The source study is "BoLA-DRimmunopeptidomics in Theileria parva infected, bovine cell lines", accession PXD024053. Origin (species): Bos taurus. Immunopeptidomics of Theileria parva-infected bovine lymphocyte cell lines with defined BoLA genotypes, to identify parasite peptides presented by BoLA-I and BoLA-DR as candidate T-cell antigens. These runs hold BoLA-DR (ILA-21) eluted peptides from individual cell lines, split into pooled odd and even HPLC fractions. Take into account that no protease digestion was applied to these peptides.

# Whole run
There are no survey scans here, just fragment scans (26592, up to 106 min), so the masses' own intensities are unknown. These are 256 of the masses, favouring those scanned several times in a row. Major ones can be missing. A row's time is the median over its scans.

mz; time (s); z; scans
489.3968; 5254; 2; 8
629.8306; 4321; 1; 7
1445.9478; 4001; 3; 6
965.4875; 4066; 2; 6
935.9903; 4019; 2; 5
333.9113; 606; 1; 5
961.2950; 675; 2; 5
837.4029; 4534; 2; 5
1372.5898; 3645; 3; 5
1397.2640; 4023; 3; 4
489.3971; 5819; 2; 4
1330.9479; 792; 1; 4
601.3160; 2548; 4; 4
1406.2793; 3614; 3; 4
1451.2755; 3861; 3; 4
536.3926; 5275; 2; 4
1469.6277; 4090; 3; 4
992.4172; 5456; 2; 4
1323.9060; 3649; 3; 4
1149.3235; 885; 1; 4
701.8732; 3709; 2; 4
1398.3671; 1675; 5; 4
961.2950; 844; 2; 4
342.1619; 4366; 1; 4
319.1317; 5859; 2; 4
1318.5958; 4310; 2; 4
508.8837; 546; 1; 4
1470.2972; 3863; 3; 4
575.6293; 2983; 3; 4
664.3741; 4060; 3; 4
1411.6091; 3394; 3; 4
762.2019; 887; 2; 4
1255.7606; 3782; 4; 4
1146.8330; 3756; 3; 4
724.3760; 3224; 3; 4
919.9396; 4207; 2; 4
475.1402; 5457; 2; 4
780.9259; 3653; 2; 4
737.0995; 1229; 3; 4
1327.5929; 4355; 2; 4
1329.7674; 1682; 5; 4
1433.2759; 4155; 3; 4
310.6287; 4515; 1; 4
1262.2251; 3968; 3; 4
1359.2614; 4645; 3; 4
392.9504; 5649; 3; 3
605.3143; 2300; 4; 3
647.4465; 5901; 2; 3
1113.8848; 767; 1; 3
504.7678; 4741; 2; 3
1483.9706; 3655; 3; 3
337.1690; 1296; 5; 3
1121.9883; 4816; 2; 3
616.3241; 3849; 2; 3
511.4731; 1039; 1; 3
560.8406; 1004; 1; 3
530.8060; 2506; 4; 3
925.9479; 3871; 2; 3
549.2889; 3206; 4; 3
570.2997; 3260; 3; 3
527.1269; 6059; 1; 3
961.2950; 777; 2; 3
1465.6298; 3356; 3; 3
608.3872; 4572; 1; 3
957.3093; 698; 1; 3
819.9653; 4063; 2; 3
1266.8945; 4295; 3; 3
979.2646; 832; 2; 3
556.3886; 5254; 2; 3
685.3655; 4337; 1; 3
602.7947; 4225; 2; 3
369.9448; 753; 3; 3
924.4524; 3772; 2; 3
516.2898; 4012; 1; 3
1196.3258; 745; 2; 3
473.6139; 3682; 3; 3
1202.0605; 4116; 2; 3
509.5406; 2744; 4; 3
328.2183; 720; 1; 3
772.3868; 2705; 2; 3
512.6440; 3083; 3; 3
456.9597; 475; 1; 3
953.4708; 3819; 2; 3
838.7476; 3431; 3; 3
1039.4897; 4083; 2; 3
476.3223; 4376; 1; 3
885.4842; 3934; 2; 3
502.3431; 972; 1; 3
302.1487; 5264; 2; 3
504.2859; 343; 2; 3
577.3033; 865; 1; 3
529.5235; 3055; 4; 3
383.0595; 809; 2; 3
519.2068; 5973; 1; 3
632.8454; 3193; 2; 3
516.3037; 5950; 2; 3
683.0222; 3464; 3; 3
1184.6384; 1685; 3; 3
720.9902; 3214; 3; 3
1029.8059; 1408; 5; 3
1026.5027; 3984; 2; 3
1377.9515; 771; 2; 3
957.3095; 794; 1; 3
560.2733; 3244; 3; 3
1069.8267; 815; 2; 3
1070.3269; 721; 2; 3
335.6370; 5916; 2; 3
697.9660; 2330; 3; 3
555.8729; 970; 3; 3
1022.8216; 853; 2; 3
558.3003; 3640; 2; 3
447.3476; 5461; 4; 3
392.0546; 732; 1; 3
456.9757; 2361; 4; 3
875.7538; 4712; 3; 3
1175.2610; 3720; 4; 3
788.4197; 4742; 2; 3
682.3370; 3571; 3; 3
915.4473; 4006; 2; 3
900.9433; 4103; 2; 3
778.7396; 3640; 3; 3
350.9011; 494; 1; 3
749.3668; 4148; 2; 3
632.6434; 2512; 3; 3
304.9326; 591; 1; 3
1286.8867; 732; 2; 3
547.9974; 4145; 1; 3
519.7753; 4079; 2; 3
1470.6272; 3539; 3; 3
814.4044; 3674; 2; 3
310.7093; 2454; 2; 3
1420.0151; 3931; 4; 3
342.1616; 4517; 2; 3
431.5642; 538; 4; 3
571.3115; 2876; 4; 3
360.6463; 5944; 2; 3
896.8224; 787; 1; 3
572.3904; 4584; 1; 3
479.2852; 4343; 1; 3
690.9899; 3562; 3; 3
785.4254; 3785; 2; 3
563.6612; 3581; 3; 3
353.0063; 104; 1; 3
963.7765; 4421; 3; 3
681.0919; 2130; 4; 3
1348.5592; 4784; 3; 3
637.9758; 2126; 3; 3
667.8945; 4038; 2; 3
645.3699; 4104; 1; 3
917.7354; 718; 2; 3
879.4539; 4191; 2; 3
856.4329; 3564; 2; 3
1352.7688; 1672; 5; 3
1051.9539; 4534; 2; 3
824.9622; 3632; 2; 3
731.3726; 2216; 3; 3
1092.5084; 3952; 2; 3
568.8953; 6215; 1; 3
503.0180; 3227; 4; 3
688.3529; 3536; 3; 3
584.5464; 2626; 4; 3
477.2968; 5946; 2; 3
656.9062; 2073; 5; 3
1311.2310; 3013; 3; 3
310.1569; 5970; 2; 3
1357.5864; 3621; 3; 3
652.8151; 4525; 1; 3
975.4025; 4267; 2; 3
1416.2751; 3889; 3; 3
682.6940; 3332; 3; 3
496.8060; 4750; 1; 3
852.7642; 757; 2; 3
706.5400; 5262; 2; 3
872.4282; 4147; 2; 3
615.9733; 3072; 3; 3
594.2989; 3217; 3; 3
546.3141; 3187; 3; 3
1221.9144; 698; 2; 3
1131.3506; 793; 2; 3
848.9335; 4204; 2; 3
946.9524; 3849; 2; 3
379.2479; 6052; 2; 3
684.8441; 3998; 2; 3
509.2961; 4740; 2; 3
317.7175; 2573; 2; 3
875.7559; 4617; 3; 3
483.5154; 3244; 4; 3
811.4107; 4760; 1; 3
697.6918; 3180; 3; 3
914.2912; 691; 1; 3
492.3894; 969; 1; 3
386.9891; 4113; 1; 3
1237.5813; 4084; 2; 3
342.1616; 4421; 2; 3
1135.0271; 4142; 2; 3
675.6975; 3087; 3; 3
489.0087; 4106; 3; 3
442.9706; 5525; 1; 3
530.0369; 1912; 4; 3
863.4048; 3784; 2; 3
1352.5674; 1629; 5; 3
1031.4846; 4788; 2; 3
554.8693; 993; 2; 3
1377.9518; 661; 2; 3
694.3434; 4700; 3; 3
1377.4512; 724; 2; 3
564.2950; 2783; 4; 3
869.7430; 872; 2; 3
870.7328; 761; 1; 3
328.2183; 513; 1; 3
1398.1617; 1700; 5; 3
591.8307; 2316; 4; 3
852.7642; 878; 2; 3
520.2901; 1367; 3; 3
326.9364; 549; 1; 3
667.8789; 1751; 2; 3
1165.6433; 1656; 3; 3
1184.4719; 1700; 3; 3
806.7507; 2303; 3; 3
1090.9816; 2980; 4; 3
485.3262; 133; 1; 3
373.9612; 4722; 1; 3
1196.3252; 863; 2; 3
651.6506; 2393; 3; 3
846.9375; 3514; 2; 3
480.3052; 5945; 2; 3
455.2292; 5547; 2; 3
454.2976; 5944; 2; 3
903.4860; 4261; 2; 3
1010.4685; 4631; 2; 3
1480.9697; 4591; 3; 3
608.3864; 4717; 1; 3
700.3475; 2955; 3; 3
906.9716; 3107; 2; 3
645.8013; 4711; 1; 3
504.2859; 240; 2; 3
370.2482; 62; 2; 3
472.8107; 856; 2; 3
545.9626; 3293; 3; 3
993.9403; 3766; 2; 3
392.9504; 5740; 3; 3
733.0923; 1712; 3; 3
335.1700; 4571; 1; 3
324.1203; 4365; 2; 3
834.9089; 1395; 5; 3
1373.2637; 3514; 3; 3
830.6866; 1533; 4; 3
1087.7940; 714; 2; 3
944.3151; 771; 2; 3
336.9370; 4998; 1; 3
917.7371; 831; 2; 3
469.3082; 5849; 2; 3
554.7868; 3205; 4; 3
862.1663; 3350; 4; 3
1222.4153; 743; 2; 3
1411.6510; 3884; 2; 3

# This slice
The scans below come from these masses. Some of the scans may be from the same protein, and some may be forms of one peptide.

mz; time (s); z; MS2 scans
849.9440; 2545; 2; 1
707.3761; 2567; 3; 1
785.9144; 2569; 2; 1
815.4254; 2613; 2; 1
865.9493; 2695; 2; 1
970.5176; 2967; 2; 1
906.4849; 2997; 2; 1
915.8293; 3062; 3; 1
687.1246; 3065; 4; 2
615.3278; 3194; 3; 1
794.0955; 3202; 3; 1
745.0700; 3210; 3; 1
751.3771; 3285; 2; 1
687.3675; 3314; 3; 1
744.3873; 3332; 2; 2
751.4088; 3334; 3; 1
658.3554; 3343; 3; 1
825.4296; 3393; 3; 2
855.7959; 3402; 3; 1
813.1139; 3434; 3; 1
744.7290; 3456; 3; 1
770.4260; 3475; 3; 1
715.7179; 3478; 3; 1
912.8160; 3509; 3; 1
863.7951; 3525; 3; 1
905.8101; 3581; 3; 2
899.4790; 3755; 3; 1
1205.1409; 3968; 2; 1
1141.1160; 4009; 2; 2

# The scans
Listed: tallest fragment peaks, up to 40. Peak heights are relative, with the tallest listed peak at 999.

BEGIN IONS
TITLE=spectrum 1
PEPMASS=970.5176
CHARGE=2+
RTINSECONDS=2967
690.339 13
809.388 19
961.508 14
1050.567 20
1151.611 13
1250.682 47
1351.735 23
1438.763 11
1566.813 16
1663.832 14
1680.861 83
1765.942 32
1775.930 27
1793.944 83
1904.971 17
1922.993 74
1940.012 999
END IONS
Fragment ions:
690.339 → y6
809.388 → b7
1050.567 → b9
1151.611 → b10
1250.682 → b11
1351.735 → b12
1438.763 → b13
1566.813 → b14
1680.861 → b15
1793.944 → b16
1663.832 → b15-NH3
1775.930 → b16-H2O
1765.942 → a16
961.508 → parent-H2O 2+
1940.012 → parent
Suggested sequence: (pyro)-QQQGRLDKLTVTSQNLQ
Probability correct: 0.99
From: Ia antigen-associated invariant chain (CD74, A0A3Q1MEG8)

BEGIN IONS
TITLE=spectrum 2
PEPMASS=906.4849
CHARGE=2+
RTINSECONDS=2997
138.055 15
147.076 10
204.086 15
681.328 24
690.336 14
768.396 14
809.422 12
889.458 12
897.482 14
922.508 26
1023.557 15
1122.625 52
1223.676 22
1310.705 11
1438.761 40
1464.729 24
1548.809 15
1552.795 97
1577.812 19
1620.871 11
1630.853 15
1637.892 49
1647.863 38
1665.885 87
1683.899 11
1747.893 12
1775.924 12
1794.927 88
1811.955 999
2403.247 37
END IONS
Compared with scan 1, this peptide measures about 128.07 Da lighter. Recurring here: scan 1's y6. Moved by the same mass: scan 1's b7 to 681.328 (b6 here), b9 to 922.508 (b8 here), b10 to 1023.557 (b9 here), b11 to 1122.625 (b10 here), b12 to 1223.676 (b11 here).
Fragment ions:
147.076 → y1
690.336 → y6
681.328 → b6
809.422 → b7
922.508 → b8
1023.557 → b9
1122.625 → b10
1223.676 → b11
1310.705 → b12
1438.761 → b13
1552.795 → b14
1665.885 → b15
1683.899 → y15-NH3
768.396 → b14-NH3 2+
1647.863 → b15-H2O
1637.892 → a15
897.482 → parent-H2O 2+
1811.955 → parent
Suggested sequence: (pyro)-QQGRLDKLTVTSQNLQ
Probability correct: 0.99
From: Ia antigen-associated invariant chain (CD74, A0A3Q1MEG8)

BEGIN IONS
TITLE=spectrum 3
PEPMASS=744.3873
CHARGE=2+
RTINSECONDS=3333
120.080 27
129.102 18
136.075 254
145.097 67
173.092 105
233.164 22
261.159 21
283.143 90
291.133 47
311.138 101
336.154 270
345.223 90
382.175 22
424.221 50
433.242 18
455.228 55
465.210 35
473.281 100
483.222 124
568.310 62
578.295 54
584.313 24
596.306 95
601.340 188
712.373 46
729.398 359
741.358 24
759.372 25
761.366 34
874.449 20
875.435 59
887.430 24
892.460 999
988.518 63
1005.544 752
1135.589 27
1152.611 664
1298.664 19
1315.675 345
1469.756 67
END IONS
Fragment ions:
345.223 → y3
473.281 → y4
601.340 → y5
729.398 → y6
892.460 → y7
1005.544 → y8
1152.611 → y9
1315.675 → y10
173.092 → b2
336.154 → b3
483.222 → b4
596.306 → b5
759.372 → b6
887.430 → b7
584.313 → y5-NH3
712.373 → y6-NH3
875.435 → y7-NH3
988.518 → y8-NH3
1135.589 → y9-NH3
465.210 → b4-H2O
578.295 → b5-H2O
741.358 → b6-H2O
145.097 → a2
455.228 → a4
568.310 → a5
233.164 → int(FL-CO)
261.159 → int(FL)
283.143 → int(YF-CO)
311.138 → int(YF)
382.175 → int(AYF)
424.221 → int(YFL)
120.080 → immonium F
136.075 → immonium Y
Suggested sequence: TAYFLYQQQGRL
Probability correct: 0.99
From: Ia antigen-associated invariant chain (CD74, A0A3Q1MEG8)

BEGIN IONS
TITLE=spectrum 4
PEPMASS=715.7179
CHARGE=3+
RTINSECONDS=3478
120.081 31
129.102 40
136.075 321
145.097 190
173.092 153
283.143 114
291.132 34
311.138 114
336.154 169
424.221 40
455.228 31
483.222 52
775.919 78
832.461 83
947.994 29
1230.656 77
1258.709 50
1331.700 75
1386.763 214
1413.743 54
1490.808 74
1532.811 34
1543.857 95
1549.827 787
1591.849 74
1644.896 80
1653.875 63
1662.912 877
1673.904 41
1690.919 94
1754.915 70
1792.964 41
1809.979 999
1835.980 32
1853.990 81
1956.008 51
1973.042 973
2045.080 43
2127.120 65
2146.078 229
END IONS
Compared with scan 3, the neutral mass is about 657.37 Da heavier. Shared peaks include that scan's b2, b3 and b4. Moved by the same mass: scan 3's y5 to 1258.709 (y11 here), y6 to 1386.763 (y12 here), y7 to 1549.827 (y13 here), y8 to 1662.912 (y14 here), y9 to 1809.979 (y15 here).
Fragment ions:
1258.709 → y11
1386.763 → y12
1549.827 → y13
1662.912 → y14
1809.979 → y15
1973.042 → y16
173.092 → b2
336.154 → b3
483.222 → b4
1532.811 → y13-NH3
1644.896 → y14-H2O
1792.964 → y15-NH3
1956.008 → y16-NH3
145.097 → a2
455.228 → a4
283.143 → int(YF-CO)
311.138 → int(YF)
424.221 → int(YFL)
120.081 → immonium F
136.075 → immonium Y
Suggested sequence: TAYFLYQQQGRLDKLTVT
Probability correct: 0.90
From: Ia antigen-associated invariant chain (CD74, A0A3Q1MEG8)

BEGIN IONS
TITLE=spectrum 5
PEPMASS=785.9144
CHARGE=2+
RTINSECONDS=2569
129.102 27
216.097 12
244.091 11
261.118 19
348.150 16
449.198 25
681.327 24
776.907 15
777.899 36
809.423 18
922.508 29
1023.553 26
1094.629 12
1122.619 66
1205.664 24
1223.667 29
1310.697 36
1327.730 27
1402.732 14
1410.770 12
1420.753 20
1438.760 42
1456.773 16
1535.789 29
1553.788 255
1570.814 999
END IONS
Against scan 2, this peptide measures about 241.14 Da lighter. The peaks in common include that scan's b6, b7, b8, b9, b10, b11, b12 and b13. Moved by the same mass: that scan's y6 to 449.198 (y4 here).
Fragment ions:
261.118 → y2
348.150 → y3
449.198 → y4
681.327 → b6
809.423 → b7
922.508 → b8
1023.553 → b9
1122.619 → b10
1223.667 → b11
1310.697 → b12
1438.760 → b13
244.091 → y2-NH3
1205.664 → b11-H2O
1420.753 → b13-H2O
1094.629 → a10
1410.770 → a13
776.907 → parent-H2O 2+
1570.814 → parent
Suggested sequence: (pyro)-QQGRLDKLTVTSQN
Probability correct: 0.99
From: Ia antigen-associated invariant chain (CD74, A0A3Q1MEG8)

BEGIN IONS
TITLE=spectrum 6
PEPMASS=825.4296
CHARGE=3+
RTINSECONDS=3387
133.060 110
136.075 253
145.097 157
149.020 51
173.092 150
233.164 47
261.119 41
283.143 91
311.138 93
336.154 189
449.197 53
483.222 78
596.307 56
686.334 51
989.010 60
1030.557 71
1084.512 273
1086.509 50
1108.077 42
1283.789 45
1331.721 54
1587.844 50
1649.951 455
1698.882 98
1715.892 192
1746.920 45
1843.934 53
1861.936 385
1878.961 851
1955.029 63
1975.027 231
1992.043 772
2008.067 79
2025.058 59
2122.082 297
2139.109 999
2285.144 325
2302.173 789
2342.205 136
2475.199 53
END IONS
Compared with scan 4, this peptide measures about 329.14 Da heavier. The peaks in common include scan 4's b2, b3 and b4. Shifted by that mass: that scan's y11 to 1587.844 (y14 here), y12 to 1715.892 (y15 here), y13 to 1878.961 (y16 here), y14 to 1992.043 (y17 here), y15 to 2139.109 (y18 here).
Fragment ions:
133.060 → y1
261.119 → y2
449.197 → y4
1331.721 → y12
1587.844 → y14
1715.892 → y15
1878.961 → y16
1992.043 → y17
2139.109 → y18
2302.173 → y19
173.092 → b2
336.154 → b3
483.222 → b4
596.307 → b5
2342.205 → b20
1698.882 → y15-NH3
1861.936 → y16-NH3
1975.027 → y17-NH3
2122.082 → y18-NH3
2285.144 → y19-NH3
2008.067 → b17-H2O
145.097 → a2
283.143 → int(YF-CO)
311.138 → int(YF)
136.075 → immonium Y
Suggested sequence: TAYFLYQQQGRLDKLTVTSQN
Probability correct: 0.99
From: Ia antigen-associated invariant chain (CD74, A0A3Q1MEG8)

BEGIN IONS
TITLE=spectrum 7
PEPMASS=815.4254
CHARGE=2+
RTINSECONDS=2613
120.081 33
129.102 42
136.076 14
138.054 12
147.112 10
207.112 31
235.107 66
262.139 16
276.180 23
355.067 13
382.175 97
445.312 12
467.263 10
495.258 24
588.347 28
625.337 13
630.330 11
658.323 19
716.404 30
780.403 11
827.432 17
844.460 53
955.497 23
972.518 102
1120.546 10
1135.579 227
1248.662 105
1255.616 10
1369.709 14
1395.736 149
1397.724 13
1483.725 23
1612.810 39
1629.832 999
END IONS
Fragment ions:
147.112 → y1
262.139 → y2
588.347 → y5
716.404 → y6
844.460 → y7
972.518 → y8
1135.579 → y9
1248.662 → y10
1395.736 → y11
235.107 → b2
382.175 → b3
495.258 → b4
658.323 → b5
1255.616 → b10
1483.725 → b12
129.102 → y1-H2O
827.432 → y7-NH3
955.497 → y8-NH3
207.112 → a2
467.263 → a4
630.330 → a5
1629.832 → parent
120.081 → immonium F
136.076 → immonium Y
Suggested sequence: AYFLYQQQGRLDK
Probability correct: 0.99
From: Ia antigen-associated invariant chain (CD74, A0A3Q1MEG8)

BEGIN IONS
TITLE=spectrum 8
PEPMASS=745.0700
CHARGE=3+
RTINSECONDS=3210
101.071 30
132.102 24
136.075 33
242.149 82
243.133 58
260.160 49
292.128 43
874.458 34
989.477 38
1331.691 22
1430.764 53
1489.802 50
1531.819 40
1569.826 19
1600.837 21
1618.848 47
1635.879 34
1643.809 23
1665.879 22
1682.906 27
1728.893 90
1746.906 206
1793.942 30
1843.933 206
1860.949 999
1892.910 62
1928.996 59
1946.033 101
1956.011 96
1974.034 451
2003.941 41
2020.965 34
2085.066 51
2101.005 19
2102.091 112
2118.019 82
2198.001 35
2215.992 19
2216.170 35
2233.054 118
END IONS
Fragment ions:
132.102 → y1
260.160 → y2
292.128 → b2
989.477 → b8
1331.691 → b11
1430.764 → b12
1531.819 → b13
1618.848 → b14
1746.906 → b15
1860.949 → b16
1974.034 → b17
2102.091 → b18
242.149 → y2-H2O
243.133 → y2-NH3
1600.837 → b14-H2O
1728.893 → b15-H2O
1843.933 → b16-NH3
1956.011 → b17-H2O
2085.066 → b18-NH3
1946.033 → a17
101.071 → immonium Q
136.075 → immonium Y
Suggested sequence: YQQQGRLDKLTVTSQNLQL
Probability correct: 0.99
From: Ia antigen-associated invariant chain (CD74, A0A3Q1MEG8)
Likely also present: DPQNNLVIFHRGDHVWDGN (3+), giving y16 1892.910, y17 2020.965, b18 2101.005, y18 2118.019

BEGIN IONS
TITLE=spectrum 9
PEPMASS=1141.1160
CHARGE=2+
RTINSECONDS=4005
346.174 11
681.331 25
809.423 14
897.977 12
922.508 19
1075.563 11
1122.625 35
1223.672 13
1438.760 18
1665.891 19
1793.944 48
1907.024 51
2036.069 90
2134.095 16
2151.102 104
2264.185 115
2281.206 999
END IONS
Compared with scan 2, this peptide measures about 469.26 Da heavier. The peaks in common include scan 2's b6, b7, b8, b10, b11, b13 and b15.
Fragment ions:
681.331 → b6
809.423 → b7
922.508 → b8
1122.625 → b10
1223.672 → b11
1438.760 → b13
1665.891 → b15
1793.944 → b16
1907.024 → b17
2036.069 → b18
1075.563 → b19 2+
2281.206 → parent
Suggested sequence: (pyro)-QQGRLDKLTVTSQNLQLENL
Probability correct: 0.99
From: Ia antigen-associated invariant chain (CD74, A0A3Q1MEG8)

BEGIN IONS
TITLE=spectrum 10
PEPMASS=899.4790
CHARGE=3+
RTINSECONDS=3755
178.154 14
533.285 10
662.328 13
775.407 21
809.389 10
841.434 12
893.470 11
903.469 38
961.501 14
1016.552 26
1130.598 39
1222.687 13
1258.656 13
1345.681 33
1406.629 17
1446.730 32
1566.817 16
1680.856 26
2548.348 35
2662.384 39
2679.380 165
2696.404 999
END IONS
Compared with scan 1, the neutral mass is about 756.39 Da heavier. Recurring here: scan 1's b7, b14 and b15. Shifted by that mass: scan 1's y6 to 1446.730 (y12 here).
Fragment ions:
533.285 → y4
662.328 → y5
775.407 → y6
903.469 → y7
1016.552 → y8
1130.598 → y9
1258.656 → y10
1345.681 → y11
1446.730 → y12
809.389 → b7
1566.817 → b14
1680.856 → b15
961.501 → b17 2+
893.470 → parent-H2O 3+
2696.404 → parent
Suggested sequence: (pyro)-QQQGRLDKLTVTSQNLQLENLRM
Probability correct: 0.90
From: Ia antigen-associated invariant chain (CD74, A0A3Q1MEG8)

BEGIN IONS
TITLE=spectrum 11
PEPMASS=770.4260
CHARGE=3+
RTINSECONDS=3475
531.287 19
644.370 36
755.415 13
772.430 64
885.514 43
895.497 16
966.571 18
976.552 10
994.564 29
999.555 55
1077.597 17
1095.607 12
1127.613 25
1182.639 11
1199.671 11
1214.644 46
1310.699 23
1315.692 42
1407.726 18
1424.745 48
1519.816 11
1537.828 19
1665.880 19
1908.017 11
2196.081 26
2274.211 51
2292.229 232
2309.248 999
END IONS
Fragment ions:
531.287 → y4
644.370 → y5
772.430 → y6
885.514 → y7
999.555 → y8
1127.613 → y9
1214.644 → y10
1315.692 → y11
895.497 → b8
994.564 → b9
1095.607 → b10
1182.639 → b11
1310.699 → b12
1424.745 → b13
1537.828 → b14
1665.880 → b15
1908.017 → b17
976.552 → b9-H2O
1077.597 → b10-H2O
1407.726 → b13-NH3
1519.816 → b14-H2O
966.571 → a9
2309.248 → parent
Suggested sequence: (pyro)-QGRLDKLTVTSQNLQLENLR
Probability correct: 0.99
From: Ia antigen-associated invariant chain (CD74, A0A3Q1MEG8)

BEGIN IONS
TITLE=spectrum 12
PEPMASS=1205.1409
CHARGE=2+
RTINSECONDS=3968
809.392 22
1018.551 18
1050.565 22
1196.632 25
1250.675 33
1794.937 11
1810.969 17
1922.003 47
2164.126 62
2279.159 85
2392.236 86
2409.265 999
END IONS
Compared with scan 9, this peptide measures about 128.05 Da heavier. Moved by the same mass: scan 9's b6 to 809.392 (b7 here), b8 to 1050.565 (b9 here), b10 to 1250.675 (b11 here), b16 to 1922.003 (b17 here), b18 to 2164.126 (b19 here).
Fragment ions:
809.392 → b7
1050.565 → b9
1250.675 → b11
1922.003 → b17
2164.126 → b19
1810.969 → y16-H2O
1196.632 → parent-NH3 2+
2409.265 → parent
Suggested sequence: (pyro)-QQQGRLDKLTVTSQNLQLENL
Probability correct: 0.90
From: Ia antigen-associated invariant chain (CD74, A0A3Q1MEG8)

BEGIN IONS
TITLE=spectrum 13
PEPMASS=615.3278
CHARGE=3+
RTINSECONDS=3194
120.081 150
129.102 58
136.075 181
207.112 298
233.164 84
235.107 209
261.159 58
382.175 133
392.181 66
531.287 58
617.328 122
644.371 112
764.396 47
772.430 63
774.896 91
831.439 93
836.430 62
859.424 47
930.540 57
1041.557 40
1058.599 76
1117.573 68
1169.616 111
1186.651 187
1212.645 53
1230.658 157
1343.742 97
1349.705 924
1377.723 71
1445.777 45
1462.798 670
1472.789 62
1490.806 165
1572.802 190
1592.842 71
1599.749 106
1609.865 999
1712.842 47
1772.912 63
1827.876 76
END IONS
Relative to scan 7, this peptide measures about 214.13 Da heavier. Recurring here: scan 7's b2 and b3. Moved by the same mass: scan 7's y6 to 930.540 (y8 here), y7 to 1058.599 (y9 here), y8 to 1186.651 (y10 here), y9 to 1349.705 (y11 here), y10 to 1462.798 (y12 here).
Fragment ions:
930.540 → y8
1058.599 → y9
1186.651 → y10
1349.705 → y11
1462.798 → y12
1609.865 → y13
235.107 → b2
382.175 → b3
1041.557 → y9-NH3
1169.616 → y10-NH3
1445.777 → y12-NH3
1592.842 → y13-NH3
207.112 → a2
233.164 → int(FL-CO)
261.159 → int(FL)
120.081 → immonium F
136.075 → immonium Y
Suggested sequence: AYFLYQQQGRLDKLT
Probability correct: 0.99
From: Ia antigen-associated invariant chain (CD74, A0A3Q1MEG8)

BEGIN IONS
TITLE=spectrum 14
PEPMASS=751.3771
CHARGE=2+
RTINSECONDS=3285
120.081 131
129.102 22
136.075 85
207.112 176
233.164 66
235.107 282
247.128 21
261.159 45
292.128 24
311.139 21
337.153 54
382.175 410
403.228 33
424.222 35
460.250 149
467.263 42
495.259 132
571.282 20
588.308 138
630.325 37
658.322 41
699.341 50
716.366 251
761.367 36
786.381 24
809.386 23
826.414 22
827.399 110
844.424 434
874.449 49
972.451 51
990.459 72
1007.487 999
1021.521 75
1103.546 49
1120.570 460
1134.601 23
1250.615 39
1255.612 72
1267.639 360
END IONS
Against scan 7, this peptide measures about 128.10 Da lighter. The peaks in common include scan 7's b2, b3, b4, b5 and b10. Moved by the same mass: that scan's y5 to 460.250 (y4 here), y6 to 588.308 (y5 here), y7 to 716.366 (y6 here), y8 to 844.424 (y7 here), y9 to 1007.487 (y8 here).
Fragment ions:
247.128 → y2
403.228 → y3
460.250 → y4
588.308 → y5
716.366 → y6
844.424 → y7
1007.487 → y8
1120.570 → y9
1267.639 → y10
235.107 → b2
382.175 → b3
495.259 → b4
658.322 → b5
786.381 → b6
1255.612 → b10
571.282 → y5-NH3
699.341 → y6-NH3
826.414 → y7-H2O
827.399 → y7-NH3
990.459 → y8-NH3
1103.546 → y9-NH3
1250.615 → y10-NH3
207.112 → a2
467.263 → a4
630.325 → a5
233.164 → int(FL-CO)
261.159 → int(FL)
292.128 → int(YQ)
311.139 → int(YF)
424.222 → int(YFL)
120.081 → immonium F
136.075 → immonium Y
Suggested sequence: AYFLYQQQGRLD
Probability correct: 0.99
From: Ia antigen-associated invariant chain (CD74, A0A3Q1MEG8)

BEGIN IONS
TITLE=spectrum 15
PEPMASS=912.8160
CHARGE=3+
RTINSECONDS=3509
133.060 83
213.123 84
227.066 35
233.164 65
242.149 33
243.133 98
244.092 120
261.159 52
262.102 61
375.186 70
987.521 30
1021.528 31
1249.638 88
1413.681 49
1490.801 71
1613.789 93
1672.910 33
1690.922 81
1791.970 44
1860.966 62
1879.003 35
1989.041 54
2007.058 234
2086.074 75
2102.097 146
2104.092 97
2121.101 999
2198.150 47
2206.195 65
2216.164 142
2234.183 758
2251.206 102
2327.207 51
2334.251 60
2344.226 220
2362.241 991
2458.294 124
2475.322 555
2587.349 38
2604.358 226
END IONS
Fragment ions:
133.060 → y1
262.102 → y2
375.186 → y3
261.159 → b2
1249.638 → b10
1490.801 → b12
1690.922 → b14
1791.970 → b15
1879.003 → b16
2007.058 → b17
2121.101 → b18
2234.183 → b19
2362.241 → b20
2475.322 → b21
2604.358 → b22
244.092 → y2-H2O
1672.910 → b14-H2O
1989.041 → b17-H2O
2104.092 → b18-NH3
2216.164 → b19-H2O
2344.226 → b20-H2O
2458.294 → b21-NH3
2587.349 → b22-NH3
233.164 → a2
2206.195 → a19
2334.251 → a20
242.149 → int(LQ)
243.133 → int(LE)
Suggested sequence: FLYQQQGRLDKLTVTSQNLQLEN
Probability correct: 0.99
From: Ia antigen-associated invariant chain (CD74, A0A3Q1MEG8)

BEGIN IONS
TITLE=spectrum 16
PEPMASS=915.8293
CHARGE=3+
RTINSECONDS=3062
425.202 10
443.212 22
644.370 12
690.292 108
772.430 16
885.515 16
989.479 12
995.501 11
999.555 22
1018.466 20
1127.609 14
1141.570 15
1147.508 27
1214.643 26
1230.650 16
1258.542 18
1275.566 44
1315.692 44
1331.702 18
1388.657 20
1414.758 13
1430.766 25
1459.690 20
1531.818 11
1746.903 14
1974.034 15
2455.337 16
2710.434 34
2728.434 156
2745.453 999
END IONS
Relative to scan 8, this peptide measures about 512.28 Da heavier. The peaks in common include that scan's b8, b11, b12, b13, b15 and b17. Moved by the same mass: scan 8's y1 to 644.370 (y5 here), y2 to 772.430 (y6 here).
Fragment ions:
644.370 → y5
772.430 → y6
885.515 → y7
999.555 → y8
1127.609 → y9
1214.643 → y10
1315.692 → y11
1414.758 → y12
989.479 → b8
1230.650 → b10
1331.702 → b11
1430.766 → b12
1531.818 → b13
1746.903 → b15
1974.034 → b17
2745.453 → parent
Suggested sequence: YQQQGRLDKLTVTSQNLQLENLR
Probability correct: 0.90
From: Ia antigen-associated invariant chain (CD74, A0A3Q1MEG8)

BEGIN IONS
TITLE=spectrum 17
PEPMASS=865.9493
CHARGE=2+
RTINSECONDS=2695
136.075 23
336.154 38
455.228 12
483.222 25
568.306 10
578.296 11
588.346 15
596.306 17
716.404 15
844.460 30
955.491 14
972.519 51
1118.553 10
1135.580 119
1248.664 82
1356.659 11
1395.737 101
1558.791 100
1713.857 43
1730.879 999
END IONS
Compared with scan 7, this peptide measures about 101.05 Da heavier. Recurring here: scan 7's y5, y6, y7, y8, y9, y10 and y11. Moved by the same mass: that scan's b2 to 336.154 (b3 here), b3 to 483.222 (b4 here), b4 to 596.306 (b5 here), b10 to 1356.659 (b11 here).
Fragment ions:
588.346 → y5
716.404 → y6
844.460 → y7
972.519 → y8
1135.580 → y9
1248.664 → y10
1395.737 → y11
1558.791 → y12
336.154 → b3
483.222 → b4
596.306 → b5
1356.659 → b11
955.491 → y8-NH3
1118.553 → y9-NH3
578.296 → b5-H2O
455.228 → a4
1730.879 → parent
136.075 → immonium Y
Suggested sequence: TAYFLYQQQGRLDK
Probability correct: 0.99
From: Ia antigen-associated invariant chain (CD74, A0A3Q1MEG8)

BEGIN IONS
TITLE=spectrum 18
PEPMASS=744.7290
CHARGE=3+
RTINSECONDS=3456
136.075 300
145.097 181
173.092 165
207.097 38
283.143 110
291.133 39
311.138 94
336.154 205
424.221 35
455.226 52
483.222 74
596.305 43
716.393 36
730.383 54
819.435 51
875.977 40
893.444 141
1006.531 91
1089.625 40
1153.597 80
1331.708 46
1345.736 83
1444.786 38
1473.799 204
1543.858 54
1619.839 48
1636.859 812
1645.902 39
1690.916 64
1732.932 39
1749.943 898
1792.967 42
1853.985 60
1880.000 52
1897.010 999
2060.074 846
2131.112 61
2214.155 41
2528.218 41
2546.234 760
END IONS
Against scan 4, this peptide measures about 87.03 Da heavier. Recurring here: that scan's b2, b3 and b4. Shifted by that mass: scan 4's y11 to 1345.736 (y12 here), y12 to 1473.799 (y13 here), y13 to 1636.859 (y14 here), y14 to 1749.943 (y15 here), y15 to 1897.010 (y16 here).
Fragment ions:
207.097 → y2
1089.625 → y10
1345.736 → y12
1473.799 → y13
1636.859 → y14
1749.943 → y15
1897.010 → y16
2060.074 → y17
2131.112 → y18
173.092 → b2
336.154 → b3
483.222 → b4
596.305 → b5
1619.839 → y14-NH3
1880.000 → y16-NH3
145.097 → a2
455.226 → a4
283.143 → int(YF-CO)
311.138 → int(YF)
424.221 → int(YFL)
136.075 → immonium Y
Suggested sequence: TAYFLYQQQGRLDKLTVTS
Probability correct: 0.99
From: Ia antigen-associated invariant chain (CD74, A0A3Q1MEG8)

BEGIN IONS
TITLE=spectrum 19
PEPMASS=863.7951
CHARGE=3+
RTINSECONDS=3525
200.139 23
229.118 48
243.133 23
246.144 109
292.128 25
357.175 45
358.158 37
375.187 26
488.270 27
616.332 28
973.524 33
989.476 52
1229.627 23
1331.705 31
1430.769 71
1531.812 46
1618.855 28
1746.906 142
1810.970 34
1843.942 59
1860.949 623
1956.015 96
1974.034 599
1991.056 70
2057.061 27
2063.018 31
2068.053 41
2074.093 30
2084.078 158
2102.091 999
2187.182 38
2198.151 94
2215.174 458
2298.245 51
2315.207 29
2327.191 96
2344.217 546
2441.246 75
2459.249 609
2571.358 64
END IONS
Against scan 16, this peptide measures about 156.10 Da lighter. The peaks in common include scan 16's b8, b11, b12, b13, b15 and b17. Shifted by that mass: scan 16's y5 to 488.270 (y4 here), y6 to 616.332 (y5 here).
Fragment ions:
246.144 → y2
375.187 → y3
488.270 → y4
616.332 → y5
2298.245 → y20
292.128 → b2
989.476 → b8
1331.705 → b11
1430.769 → b12
1531.812 → b13
1618.855 → b14
1746.906 → b15
1860.949 → b16
1974.034 → b17
2102.091 → b18
2215.174 → b19
2344.217 → b20
1229.627 → b21 2+
229.118 → y2-NH3
357.175 → y3-H2O
358.158 → y3-NH3
1810.970 → y16-H2O
1956.015 → b17-H2O
2084.078 → b18-H2O
2198.151 → b19-NH3
2327.191 → b20-NH3
2441.246 → b21-NH3
2074.093 → a18
2187.182 → a19
243.133 → int(LE)
Suggested sequence: YQQQGRLDKLTVTSQNLQLENL
Probability correct: 0.99
From: Ia antigen-associated invariant chain (CD74, A0A3Q1MEG8)

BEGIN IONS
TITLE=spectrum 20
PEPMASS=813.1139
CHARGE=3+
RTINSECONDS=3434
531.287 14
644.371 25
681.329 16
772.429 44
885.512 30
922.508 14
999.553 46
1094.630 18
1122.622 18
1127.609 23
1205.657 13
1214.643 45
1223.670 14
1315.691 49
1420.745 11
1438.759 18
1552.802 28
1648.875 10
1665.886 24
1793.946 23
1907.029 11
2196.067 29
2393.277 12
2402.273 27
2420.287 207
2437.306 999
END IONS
Compared with scan 11, the neutral mass is about 128.06 Da heavier. Recurring here: scan 11's y4, y5, y6, y7, y8, y9, y10 and y11. Shifted by that mass: that scan's b9 to 1122.622 (b10 here), b10 to 1223.670 (b11 here), b12 to 1438.759 (b13 here), b13 to 1552.802 (b14 here), b14 to 1665.886 (b15 here).
Fragment ions:
531.287 → y4
644.371 → y5
772.429 → y6
885.512 → y7
999.553 → y8
1127.609 → y9
1214.643 → y10
1315.691 → y11
681.329 → b6
922.508 → b8
1122.622 → b10
1223.670 → b11
1438.759 → b13
1552.802 → b14
1665.886 → b15
1793.946 → b16
1907.029 → b17
1205.657 → b11-H2O
1420.745 → b13-H2O
1094.630 → a10
2437.306 → parent
Suggested sequence: (pyro)-QQGRLDKLTVTSQNLQLENLR
Probability correct: 0.99
From: Ia antigen-associated invariant chain (CD74, A0A3Q1MEG8)

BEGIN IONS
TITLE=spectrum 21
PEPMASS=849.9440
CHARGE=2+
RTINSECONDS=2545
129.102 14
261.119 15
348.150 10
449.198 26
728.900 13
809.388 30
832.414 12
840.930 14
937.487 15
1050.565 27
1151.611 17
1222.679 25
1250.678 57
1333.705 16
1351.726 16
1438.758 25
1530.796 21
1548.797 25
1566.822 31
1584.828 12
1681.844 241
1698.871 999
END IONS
Relative to scan 5, the neutral mass is about 128.06 Da heavier. Recurring here: scan 5's y2, y3 and y4. Moved by the same mass: that scan's b6 to 809.388 (b7 here), b7 to 937.487 (b8 here), b8 to 1050.565 (b9 here), b9 to 1151.611 (b10 here), b10 to 1250.678 (b11 here).
Fragment ions:
261.119 → y2
348.150 → y3
449.198 → y4
809.388 → b7
937.487 → b8
1050.565 → b9
1151.611 → b10
1250.678 → b11
1351.726 → b12
1438.758 → b13
1566.822 → b14
1548.797 → b14-H2O
1222.679 → a11
840.930 → parent-H2O 2+
1698.871 → parent
Suggested sequence: (pyro)-QQQGRLDKLTVTSQN
Probability correct: 0.99
From: Ia antigen-associated invariant chain (CD74, A0A3Q1MEG8)

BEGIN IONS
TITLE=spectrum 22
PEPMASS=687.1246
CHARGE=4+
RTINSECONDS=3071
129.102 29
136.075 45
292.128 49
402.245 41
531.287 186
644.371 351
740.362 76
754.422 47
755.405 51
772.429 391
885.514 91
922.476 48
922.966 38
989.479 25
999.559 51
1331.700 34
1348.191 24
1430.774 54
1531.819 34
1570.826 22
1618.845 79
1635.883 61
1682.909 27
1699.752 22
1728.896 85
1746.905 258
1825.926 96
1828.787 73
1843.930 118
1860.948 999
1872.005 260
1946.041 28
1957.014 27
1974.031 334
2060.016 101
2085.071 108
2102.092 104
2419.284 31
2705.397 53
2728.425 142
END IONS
Same neutral mass as scan 16, in a different charge state and at about the same time. Recurring here: scan 16's b12, b13, b15, b17, y5, y6, y7 and y8.
Fragment ions:
402.245 → y3
531.287 → y4
644.371 → y5
772.429 → y6
885.514 → y7
999.559 → y8
1872.005 → y16
292.128 → b2
989.479 → b8
1331.700 → b11
1430.774 → b12
1531.819 → b13
1618.845 → b14
1746.905 → b15
1860.948 → b16
1974.031 → b17
2102.092 → b18
754.422 → y6-H2O
755.405 → y6-NH3
1728.896 → b15-H2O
1843.930 → b16-NH3
1957.014 → b17-NH3
2085.071 → b18-NH3
1946.041 → a17
136.075 → immonium Y
Suggested sequence: YQQQGRLDKLTVTSQNLQLENLR
Probability correct: 0.99
From: Ia antigen-associated invariant chain (CD74, A0A3Q1MEG8)

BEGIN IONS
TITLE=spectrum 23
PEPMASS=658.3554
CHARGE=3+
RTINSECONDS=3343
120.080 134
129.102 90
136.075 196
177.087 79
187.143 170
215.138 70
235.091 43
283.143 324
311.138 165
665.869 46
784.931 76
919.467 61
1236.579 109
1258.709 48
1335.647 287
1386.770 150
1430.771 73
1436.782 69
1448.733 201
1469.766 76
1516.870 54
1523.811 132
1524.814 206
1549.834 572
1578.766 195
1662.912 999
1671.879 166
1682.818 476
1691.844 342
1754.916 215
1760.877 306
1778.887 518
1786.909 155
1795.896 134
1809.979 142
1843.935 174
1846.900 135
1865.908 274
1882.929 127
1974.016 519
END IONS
Relative to scan 4, this peptide measures about 172.09 Da lighter. The peaks in common include scan 4's y11, y12, y13, y14 and y15. Shifted by that mass: that scan's b4 to 311.138 (b2 here).
Fragment ions:
1258.709 → y11
1386.770 → y12
1549.834 → y13
1662.912 → y14
1809.979 → y15
311.138 → b2
1754.916 → b14
283.143 → a2
120.080 → immonium F
136.075 → immonium Y
Suggested sequence: YFLYQQQGRLDKLTVT
Probability correct: 0.90
From: Ia antigen-associated invariant chain (CD74, A0A3Q1MEG8)

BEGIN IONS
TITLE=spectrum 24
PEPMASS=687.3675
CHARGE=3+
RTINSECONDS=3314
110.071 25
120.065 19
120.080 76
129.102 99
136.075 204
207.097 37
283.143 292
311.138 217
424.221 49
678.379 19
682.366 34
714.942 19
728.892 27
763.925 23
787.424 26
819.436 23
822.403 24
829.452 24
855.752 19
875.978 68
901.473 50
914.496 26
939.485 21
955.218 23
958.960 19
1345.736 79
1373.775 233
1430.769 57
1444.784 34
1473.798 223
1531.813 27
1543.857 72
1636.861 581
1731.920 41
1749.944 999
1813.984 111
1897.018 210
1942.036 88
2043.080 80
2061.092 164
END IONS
Compared with scan 23, the neutral mass is about 87.04 Da heavier. The peaks in common include that scan's b2. Shifted by that mass: scan 23's y11 to 1345.736 (y12 here), y12 to 1473.798 (y13 here), y13 to 1636.861 (y14 here), y14 to 1749.944 (y15 here), y15 to 1897.018 (y16 here).
Fragment ions:
207.097 → y2
1345.736 → y12
1473.798 → y13
1636.861 → y14
1749.944 → y15
1897.018 → y16
311.138 → b2
424.221 → b3
728.892 → y13-NH3 2+
1731.920 → y15-H2O
283.143 → a2
120.080 → immonium F
136.075 → immonium Y
Suggested sequence: YFLYQQQGRLDKLTVTS
Probability correct: 0.90
From: Ia antigen-associated invariant chain (CD74, A0A3Q1MEG8)

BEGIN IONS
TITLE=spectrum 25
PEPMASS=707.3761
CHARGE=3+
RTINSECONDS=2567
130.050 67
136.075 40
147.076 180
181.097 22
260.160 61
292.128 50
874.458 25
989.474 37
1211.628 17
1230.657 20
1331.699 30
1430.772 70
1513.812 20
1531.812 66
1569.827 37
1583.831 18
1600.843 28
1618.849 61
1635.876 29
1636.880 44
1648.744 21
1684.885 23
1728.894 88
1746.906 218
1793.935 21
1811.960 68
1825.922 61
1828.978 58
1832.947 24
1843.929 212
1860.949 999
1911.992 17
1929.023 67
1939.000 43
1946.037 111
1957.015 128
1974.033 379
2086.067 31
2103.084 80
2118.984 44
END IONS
Relative to scan 8, this peptide measures about 113.08 Da lighter. Shared peaks include scan 8's b8, b11, b12, b13, b14, b15, b16 and b17. Shifted by that mass: that scan's y2 to 147.076 (y1 here).
Fragment ions:
147.076 → y1
260.160 → y2
1828.978 → y16
292.128 → b2
874.458 → b7
989.474 → b8
1230.657 → b10
1331.699 → b11
1430.772 → b12
1531.812 → b13
1618.849 → b14
1746.906 → b15
1860.949 → b16
1974.033 → b17
130.050 → y1-NH3
1811.960 → y16-NH3
1513.812 → b13-H2O
1600.843 → b14-H2O
1728.894 → b15-H2O
1843.929 → b16-NH3
1832.947 → a16
1946.037 → a17
136.075 → immonium Y
Suggested sequence: YQQQGRLDKLTVTSQNLQ
Probability correct: 0.99
From: Ia antigen-associated invariant chain (CD74, A0A3Q1MEG8)

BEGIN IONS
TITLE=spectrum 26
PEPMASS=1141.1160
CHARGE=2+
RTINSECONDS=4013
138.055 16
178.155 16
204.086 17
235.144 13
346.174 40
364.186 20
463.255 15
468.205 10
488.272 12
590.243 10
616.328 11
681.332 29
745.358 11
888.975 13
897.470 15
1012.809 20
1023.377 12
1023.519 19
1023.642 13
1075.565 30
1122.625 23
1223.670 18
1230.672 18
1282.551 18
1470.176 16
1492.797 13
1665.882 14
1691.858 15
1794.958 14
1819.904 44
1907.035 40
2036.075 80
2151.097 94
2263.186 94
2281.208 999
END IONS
Same precursor as scan 9 and at about the same time. Shared peaks include that scan's b6, b10, b11, b15, b17, b18 and b19 2+.
Fragment ions:
488.272 → y4
616.328 → y5
681.332 → b6
1122.625 → b10
1223.670 → b11
1665.882 → b15
897.470 → b16 2+
1907.035 → b17
2036.075 → b18
1075.565 → b19 2+
888.975 → b16-NH3 2+
2281.208 → parent
Suggested sequence: (pyro)-QQGRLDKLTVTSQNLQLENL
Probability correct: 0.90
From: Ia antigen-associated invariant chain (CD74, A0A3Q1MEG8)
Likely also present: VTYVPVTTFKDLQTVNVDEN (2+), giving b3 364.186, b4 463.255, y5 590.243, b13 1492.797, y16 1819.904

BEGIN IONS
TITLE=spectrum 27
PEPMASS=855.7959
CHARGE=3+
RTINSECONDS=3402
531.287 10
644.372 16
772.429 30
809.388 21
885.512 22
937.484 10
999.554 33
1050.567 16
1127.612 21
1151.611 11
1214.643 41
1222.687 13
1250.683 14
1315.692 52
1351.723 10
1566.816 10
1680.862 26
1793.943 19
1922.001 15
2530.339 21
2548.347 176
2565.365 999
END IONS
Compared with scan 20, the neutral mass is about 128.05 Da heavier. Recurring here: that scan's y4, y5, y6, y7, y8, y9, y10 and y11. Moved by the same mass: scan 20's b6 to 809.388 (b7 here), b8 to 1050.567 (b9 here), b10 to 1250.683 (b11 here), b11 to 1351.723 (b12 here), b13 to 1566.816 (b14 here).
Fragment ions:
531.287 → y4
644.372 → y5
772.429 → y6
885.512 → y7
999.554 → y8
1127.612 → y9
1214.643 → y10
1315.692 → y11
809.388 → b7
937.484 → b8
1050.567 → b9
1151.611 → b10
1250.683 → b11
1351.723 → b12
1566.816 → b14
1680.862 → b15
1793.943 → b16
1922.001 → b17
1222.687 → a11
2565.365 → parent
Suggested sequence: (pyro)-QQQGRLDKLTVTSQNLQLENLR
Probability correct: 0.99
From: Ia antigen-associated invariant chain (CD74, A0A3Q1MEG8)

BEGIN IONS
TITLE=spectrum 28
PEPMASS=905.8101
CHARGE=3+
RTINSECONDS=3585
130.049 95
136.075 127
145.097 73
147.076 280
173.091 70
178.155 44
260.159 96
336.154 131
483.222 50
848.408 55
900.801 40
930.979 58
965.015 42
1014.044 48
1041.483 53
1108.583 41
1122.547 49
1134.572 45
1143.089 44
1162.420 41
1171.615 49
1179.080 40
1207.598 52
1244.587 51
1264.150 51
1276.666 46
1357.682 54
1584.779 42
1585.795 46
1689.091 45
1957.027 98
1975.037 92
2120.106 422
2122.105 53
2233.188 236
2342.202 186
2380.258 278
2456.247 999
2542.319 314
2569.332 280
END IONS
Relative to scan 6, this peptide measures about 241.14 Da heavier. Shared peaks include that scan's b2, b3, b4 and b20. Shifted by that mass: scan 6's y15 to 1957.027 (y17 here), y16 to 2120.106 (y18 here), y17 to 2233.188 (y19 here), y18 to 2380.258 (y20 here).
Fragment ions:
147.076 → y1
260.159 → y2
1957.027 → y17
2120.106 → y18
2233.188 → y19
2380.258 → y20
173.091 → b2
336.154 → b3
483.222 → b4
1584.779 → b13
2342.202 → b20
1171.615 → b20 2+
2456.247 → b21
2569.332 → b22
130.049 → y1-NH3
1108.583 → y19-NH3 2+
1276.666 → b22-NH3 2+
145.097 → a2
136.075 → immonium Y
1585.795 → b13 iso1
Suggested sequence: TAYFLYQQQGRLDKLTVTSQNLQ
Probability correct: 0.90
From: Ia antigen-associated invariant chain (CD74, A0A3Q1MEG8)

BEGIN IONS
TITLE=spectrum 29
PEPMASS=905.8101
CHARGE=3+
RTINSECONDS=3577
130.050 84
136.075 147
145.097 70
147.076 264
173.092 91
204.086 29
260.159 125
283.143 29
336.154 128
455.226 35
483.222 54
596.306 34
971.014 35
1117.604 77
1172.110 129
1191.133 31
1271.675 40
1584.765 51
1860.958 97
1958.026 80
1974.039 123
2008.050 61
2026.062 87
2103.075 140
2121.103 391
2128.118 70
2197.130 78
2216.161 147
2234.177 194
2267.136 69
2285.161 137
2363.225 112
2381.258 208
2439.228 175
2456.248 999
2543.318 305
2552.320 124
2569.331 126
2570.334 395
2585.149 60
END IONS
Same precursor as scan 28 and at about the same time. Shared peaks include scan 28's b2, b3, b4, b13, b21, b22, y1 and y2.
Fragment ions:
147.076 → y1
260.159 → y2
2543.318 → y21
173.092 → b2
336.154 → b3
483.222 → b4
596.306 → b5
1584.765 → b13
2026.062 → b17
2456.248 → b21
2569.331 → b22
130.050 → y1-NH3
2103.075 → y18-NH3
2216.161 → y19-NH3
2363.225 → y20-NH3
2008.050 → b17-H2O
2197.130 → b19-NH3
2439.228 → b21-NH3
2552.320 → b22-NH3
145.097 → a2
455.226 → a4
136.075 → immonium Y
Suggested sequence: TAYFLYQQQGRLDKLTVTSQNLQ
Probability correct: 0.90
From: Ia antigen-associated invariant chain (CD74, A0A3Q1MEG8)

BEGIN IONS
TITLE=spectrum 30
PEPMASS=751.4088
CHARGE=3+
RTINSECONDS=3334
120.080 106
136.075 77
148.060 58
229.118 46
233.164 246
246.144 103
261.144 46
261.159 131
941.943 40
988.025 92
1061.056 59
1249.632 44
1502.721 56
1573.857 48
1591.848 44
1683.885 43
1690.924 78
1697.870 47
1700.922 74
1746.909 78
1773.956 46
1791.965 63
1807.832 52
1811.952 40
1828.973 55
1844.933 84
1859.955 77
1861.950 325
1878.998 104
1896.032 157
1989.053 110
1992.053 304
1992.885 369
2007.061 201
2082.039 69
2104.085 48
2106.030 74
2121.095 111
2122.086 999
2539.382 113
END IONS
Relative to scan 15, this peptide measures about 484.22 Da lighter. Recurring here: scan 15's b2, b10, b14, b15, b16, b17 and b18.
Fragment ions:
246.144 → y2
1700.922 → y15
1828.973 → y16
1992.053 → y17
261.159 → b2
1249.632 → b10
1591.848 → b13
1690.924 → b14
1791.965 → b15
1878.998 → b16
2007.061 → b17
2121.095 → b18
1061.056 → b18 2+
229.118 → y2-NH3
1683.885 → y15-NH3
1811.952 → y16-NH3
988.025 → y17-NH3 2+
1573.857 → b13-H2O
1773.956 → b15-H2O
1861.950 → b16-NH3
1989.053 → b17-H2O
2104.085 → b18-NH3
233.164 → a2
120.080 → immonium F
136.075 → immonium Y
Suggested sequence: FLYQQQGRLDKLTVTSQNL
Probability correct: 0.99
From: Ia antigen-associated invariant chain (CD74, A0A3Q1MEG8)

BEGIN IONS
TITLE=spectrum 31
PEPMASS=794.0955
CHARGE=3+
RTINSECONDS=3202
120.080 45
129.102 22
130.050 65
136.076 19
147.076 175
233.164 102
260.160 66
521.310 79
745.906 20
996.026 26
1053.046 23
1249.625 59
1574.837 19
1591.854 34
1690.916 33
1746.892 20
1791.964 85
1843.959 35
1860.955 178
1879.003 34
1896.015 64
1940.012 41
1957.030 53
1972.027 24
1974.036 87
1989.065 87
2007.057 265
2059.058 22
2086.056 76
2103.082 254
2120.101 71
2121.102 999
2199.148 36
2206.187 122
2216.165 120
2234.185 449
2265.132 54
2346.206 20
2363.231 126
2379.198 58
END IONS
Compared with scan 30, this peptide measures about 128.06 Da heavier. Shared peaks include scan 30's b10, b13, b14, b15, b16, b17 and b18. Shifted by that mass: scan 30's y16 to 1957.030 (y17 here), y17 to 2120.101 (y18 here).
Fragment ions:
147.076 → y1
260.160 → y2
1957.030 → y17
2120.101 → y18
1249.625 → b10
745.906 → b12 2+
1591.854 → b13
1690.916 → b14
1791.964 → b15
1879.003 → b16
2007.057 → b17
2121.102 → b18
2234.185 → b19
130.050 → y1-NH3
1940.012 → y17-NH3
1574.837 → b13-NH3
1989.065 → b17-H2O
2103.082 → b18-H2O
2216.165 → b19-H2O
233.164 → a2
2206.187 → a19
120.080 → immonium F
136.076 → immonium Y
Suggested sequence: FLYQQQGRLDKLTVTSQNLQ
Probability correct: 0.99
From: Ia antigen-associated invariant chain (CD74, A0A3Q1MEG8)

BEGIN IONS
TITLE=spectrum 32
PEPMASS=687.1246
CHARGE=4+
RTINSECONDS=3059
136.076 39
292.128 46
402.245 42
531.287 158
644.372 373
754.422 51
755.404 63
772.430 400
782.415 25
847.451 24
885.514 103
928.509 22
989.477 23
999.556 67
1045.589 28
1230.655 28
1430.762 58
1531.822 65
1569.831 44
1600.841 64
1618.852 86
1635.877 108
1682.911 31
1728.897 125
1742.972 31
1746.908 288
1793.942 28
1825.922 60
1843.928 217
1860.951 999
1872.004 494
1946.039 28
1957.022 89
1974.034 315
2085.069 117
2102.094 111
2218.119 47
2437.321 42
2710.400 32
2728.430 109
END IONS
Same precursor as scan 22 and at about the same time. Shared peaks include scan 22's b18, y3, y4, y5, y6, y7, y8 and y16.
Fragment ions:
402.245 → y3
531.287 → y4
644.372 → y5
772.430 → y6
885.514 → y7
999.556 → y8
1872.004 → y16
292.128 → b2
989.477 → b8
1230.655 → b10
1430.762 → b12
1531.822 → b13
1618.852 → b14
1746.908 → b15
1860.951 → b16
1974.034 → b17
2102.094 → b18
754.422 → y6-H2O
755.404 → y6-NH3
2437.321 → y21-NH3
1600.841 → b14-H2O
1728.897 → b15-H2O
1843.928 → b16-NH3
1957.022 → b17-NH3
2085.069 → b18-NH3
1946.039 → a17
136.076 → immonium Y
Suggested sequence: YQQQGRLDKLTVTSQNLQLENLR
Probability correct: 0.99
From: Ia antigen-associated invariant chain (CD74, A0A3Q1MEG8)

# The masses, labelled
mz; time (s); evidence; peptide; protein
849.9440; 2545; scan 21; (pyro)-QQQGRLDKLTVTSQN; CD74
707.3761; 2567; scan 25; YQQQGRLDKLTVTSQNLQ; CD74
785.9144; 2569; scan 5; (pyro)-QQGRLDKLTVTSQN; CD74
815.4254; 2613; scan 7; AYFLYQQQGRLDK; CD74
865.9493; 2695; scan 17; TAYFLYQQQGRLDK; CD74
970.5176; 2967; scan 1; (pyro)-QQQGRLDKLTVTSQNLQ; CD74
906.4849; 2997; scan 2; (pyro)-QQGRLDKLTVTSQNLQ; CD74
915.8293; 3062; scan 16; YQQQGRLDKLTVTSQNLQLENLR; CD74
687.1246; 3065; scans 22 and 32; YQQQGRLDKLTVTSQNLQLENLR; CD74
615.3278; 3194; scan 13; AYFLYQQQGRLDKLT; CD74
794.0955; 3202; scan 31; FLYQQQGRLDKLTVTSQNLQ; CD74
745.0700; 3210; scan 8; YQQQGRLDKLTVTSQNLQL; CD74
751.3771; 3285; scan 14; AYFLYQQQGRLD; CD74
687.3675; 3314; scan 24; YFLYQQQGRLDKLTVTS; CD74
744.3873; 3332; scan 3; TAYFLYQQQGRL; CD74
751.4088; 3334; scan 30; FLYQQQGRLDKLTVTSQNL; CD74
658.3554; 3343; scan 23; YFLYQQQGRLDKLTVT; CD74
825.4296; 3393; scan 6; TAYFLYQQQGRLDKLTVTSQN; CD74
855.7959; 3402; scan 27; (pyro)-QQQGRLDKLTVTSQNLQLENLR; CD74
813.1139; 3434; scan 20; (pyro)-QQGRLDKLTVTSQNLQLENLR; CD74
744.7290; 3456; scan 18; TAYFLYQQQGRLDKLTVTS; CD74
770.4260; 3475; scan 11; (pyro)-QGRLDKLTVTSQNLQLENLR; CD74
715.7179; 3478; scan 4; TAYFLYQQQGRLDKLTVT; CD74
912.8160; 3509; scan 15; FLYQQQGRLDKLTVTSQNLQLEN; CD74
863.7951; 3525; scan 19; YQQQGRLDKLTVTSQNLQLENL; CD74
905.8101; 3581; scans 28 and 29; TAYFLYQQQGRLDKLTVTSQNLQ; CD74
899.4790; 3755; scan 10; (pyro)-QQQGRLDKLTVTSQNLQLENLRM; CD74
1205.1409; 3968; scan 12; (pyro)-QQQGRLDKLTVTSQNLQLENL; CD74
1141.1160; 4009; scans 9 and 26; (pyro)-QQGRLDKLTVTSQNLQLENL; CD74

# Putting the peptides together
- Scans 1, 2, 3, 4, 5, 6, 7, 8, 9, 10, 11, 12, 13, 14, 15, 16, 17, 18, 19, 20, 21, 22, 23, 24, 25, 26, 27, 28, 29, 30, 31 and 32: 28 peptides of Ia antigen-associated invariant chain (CD74, A0A3Q1MEG8). These scans cover residues 51-79 of its 268 residues.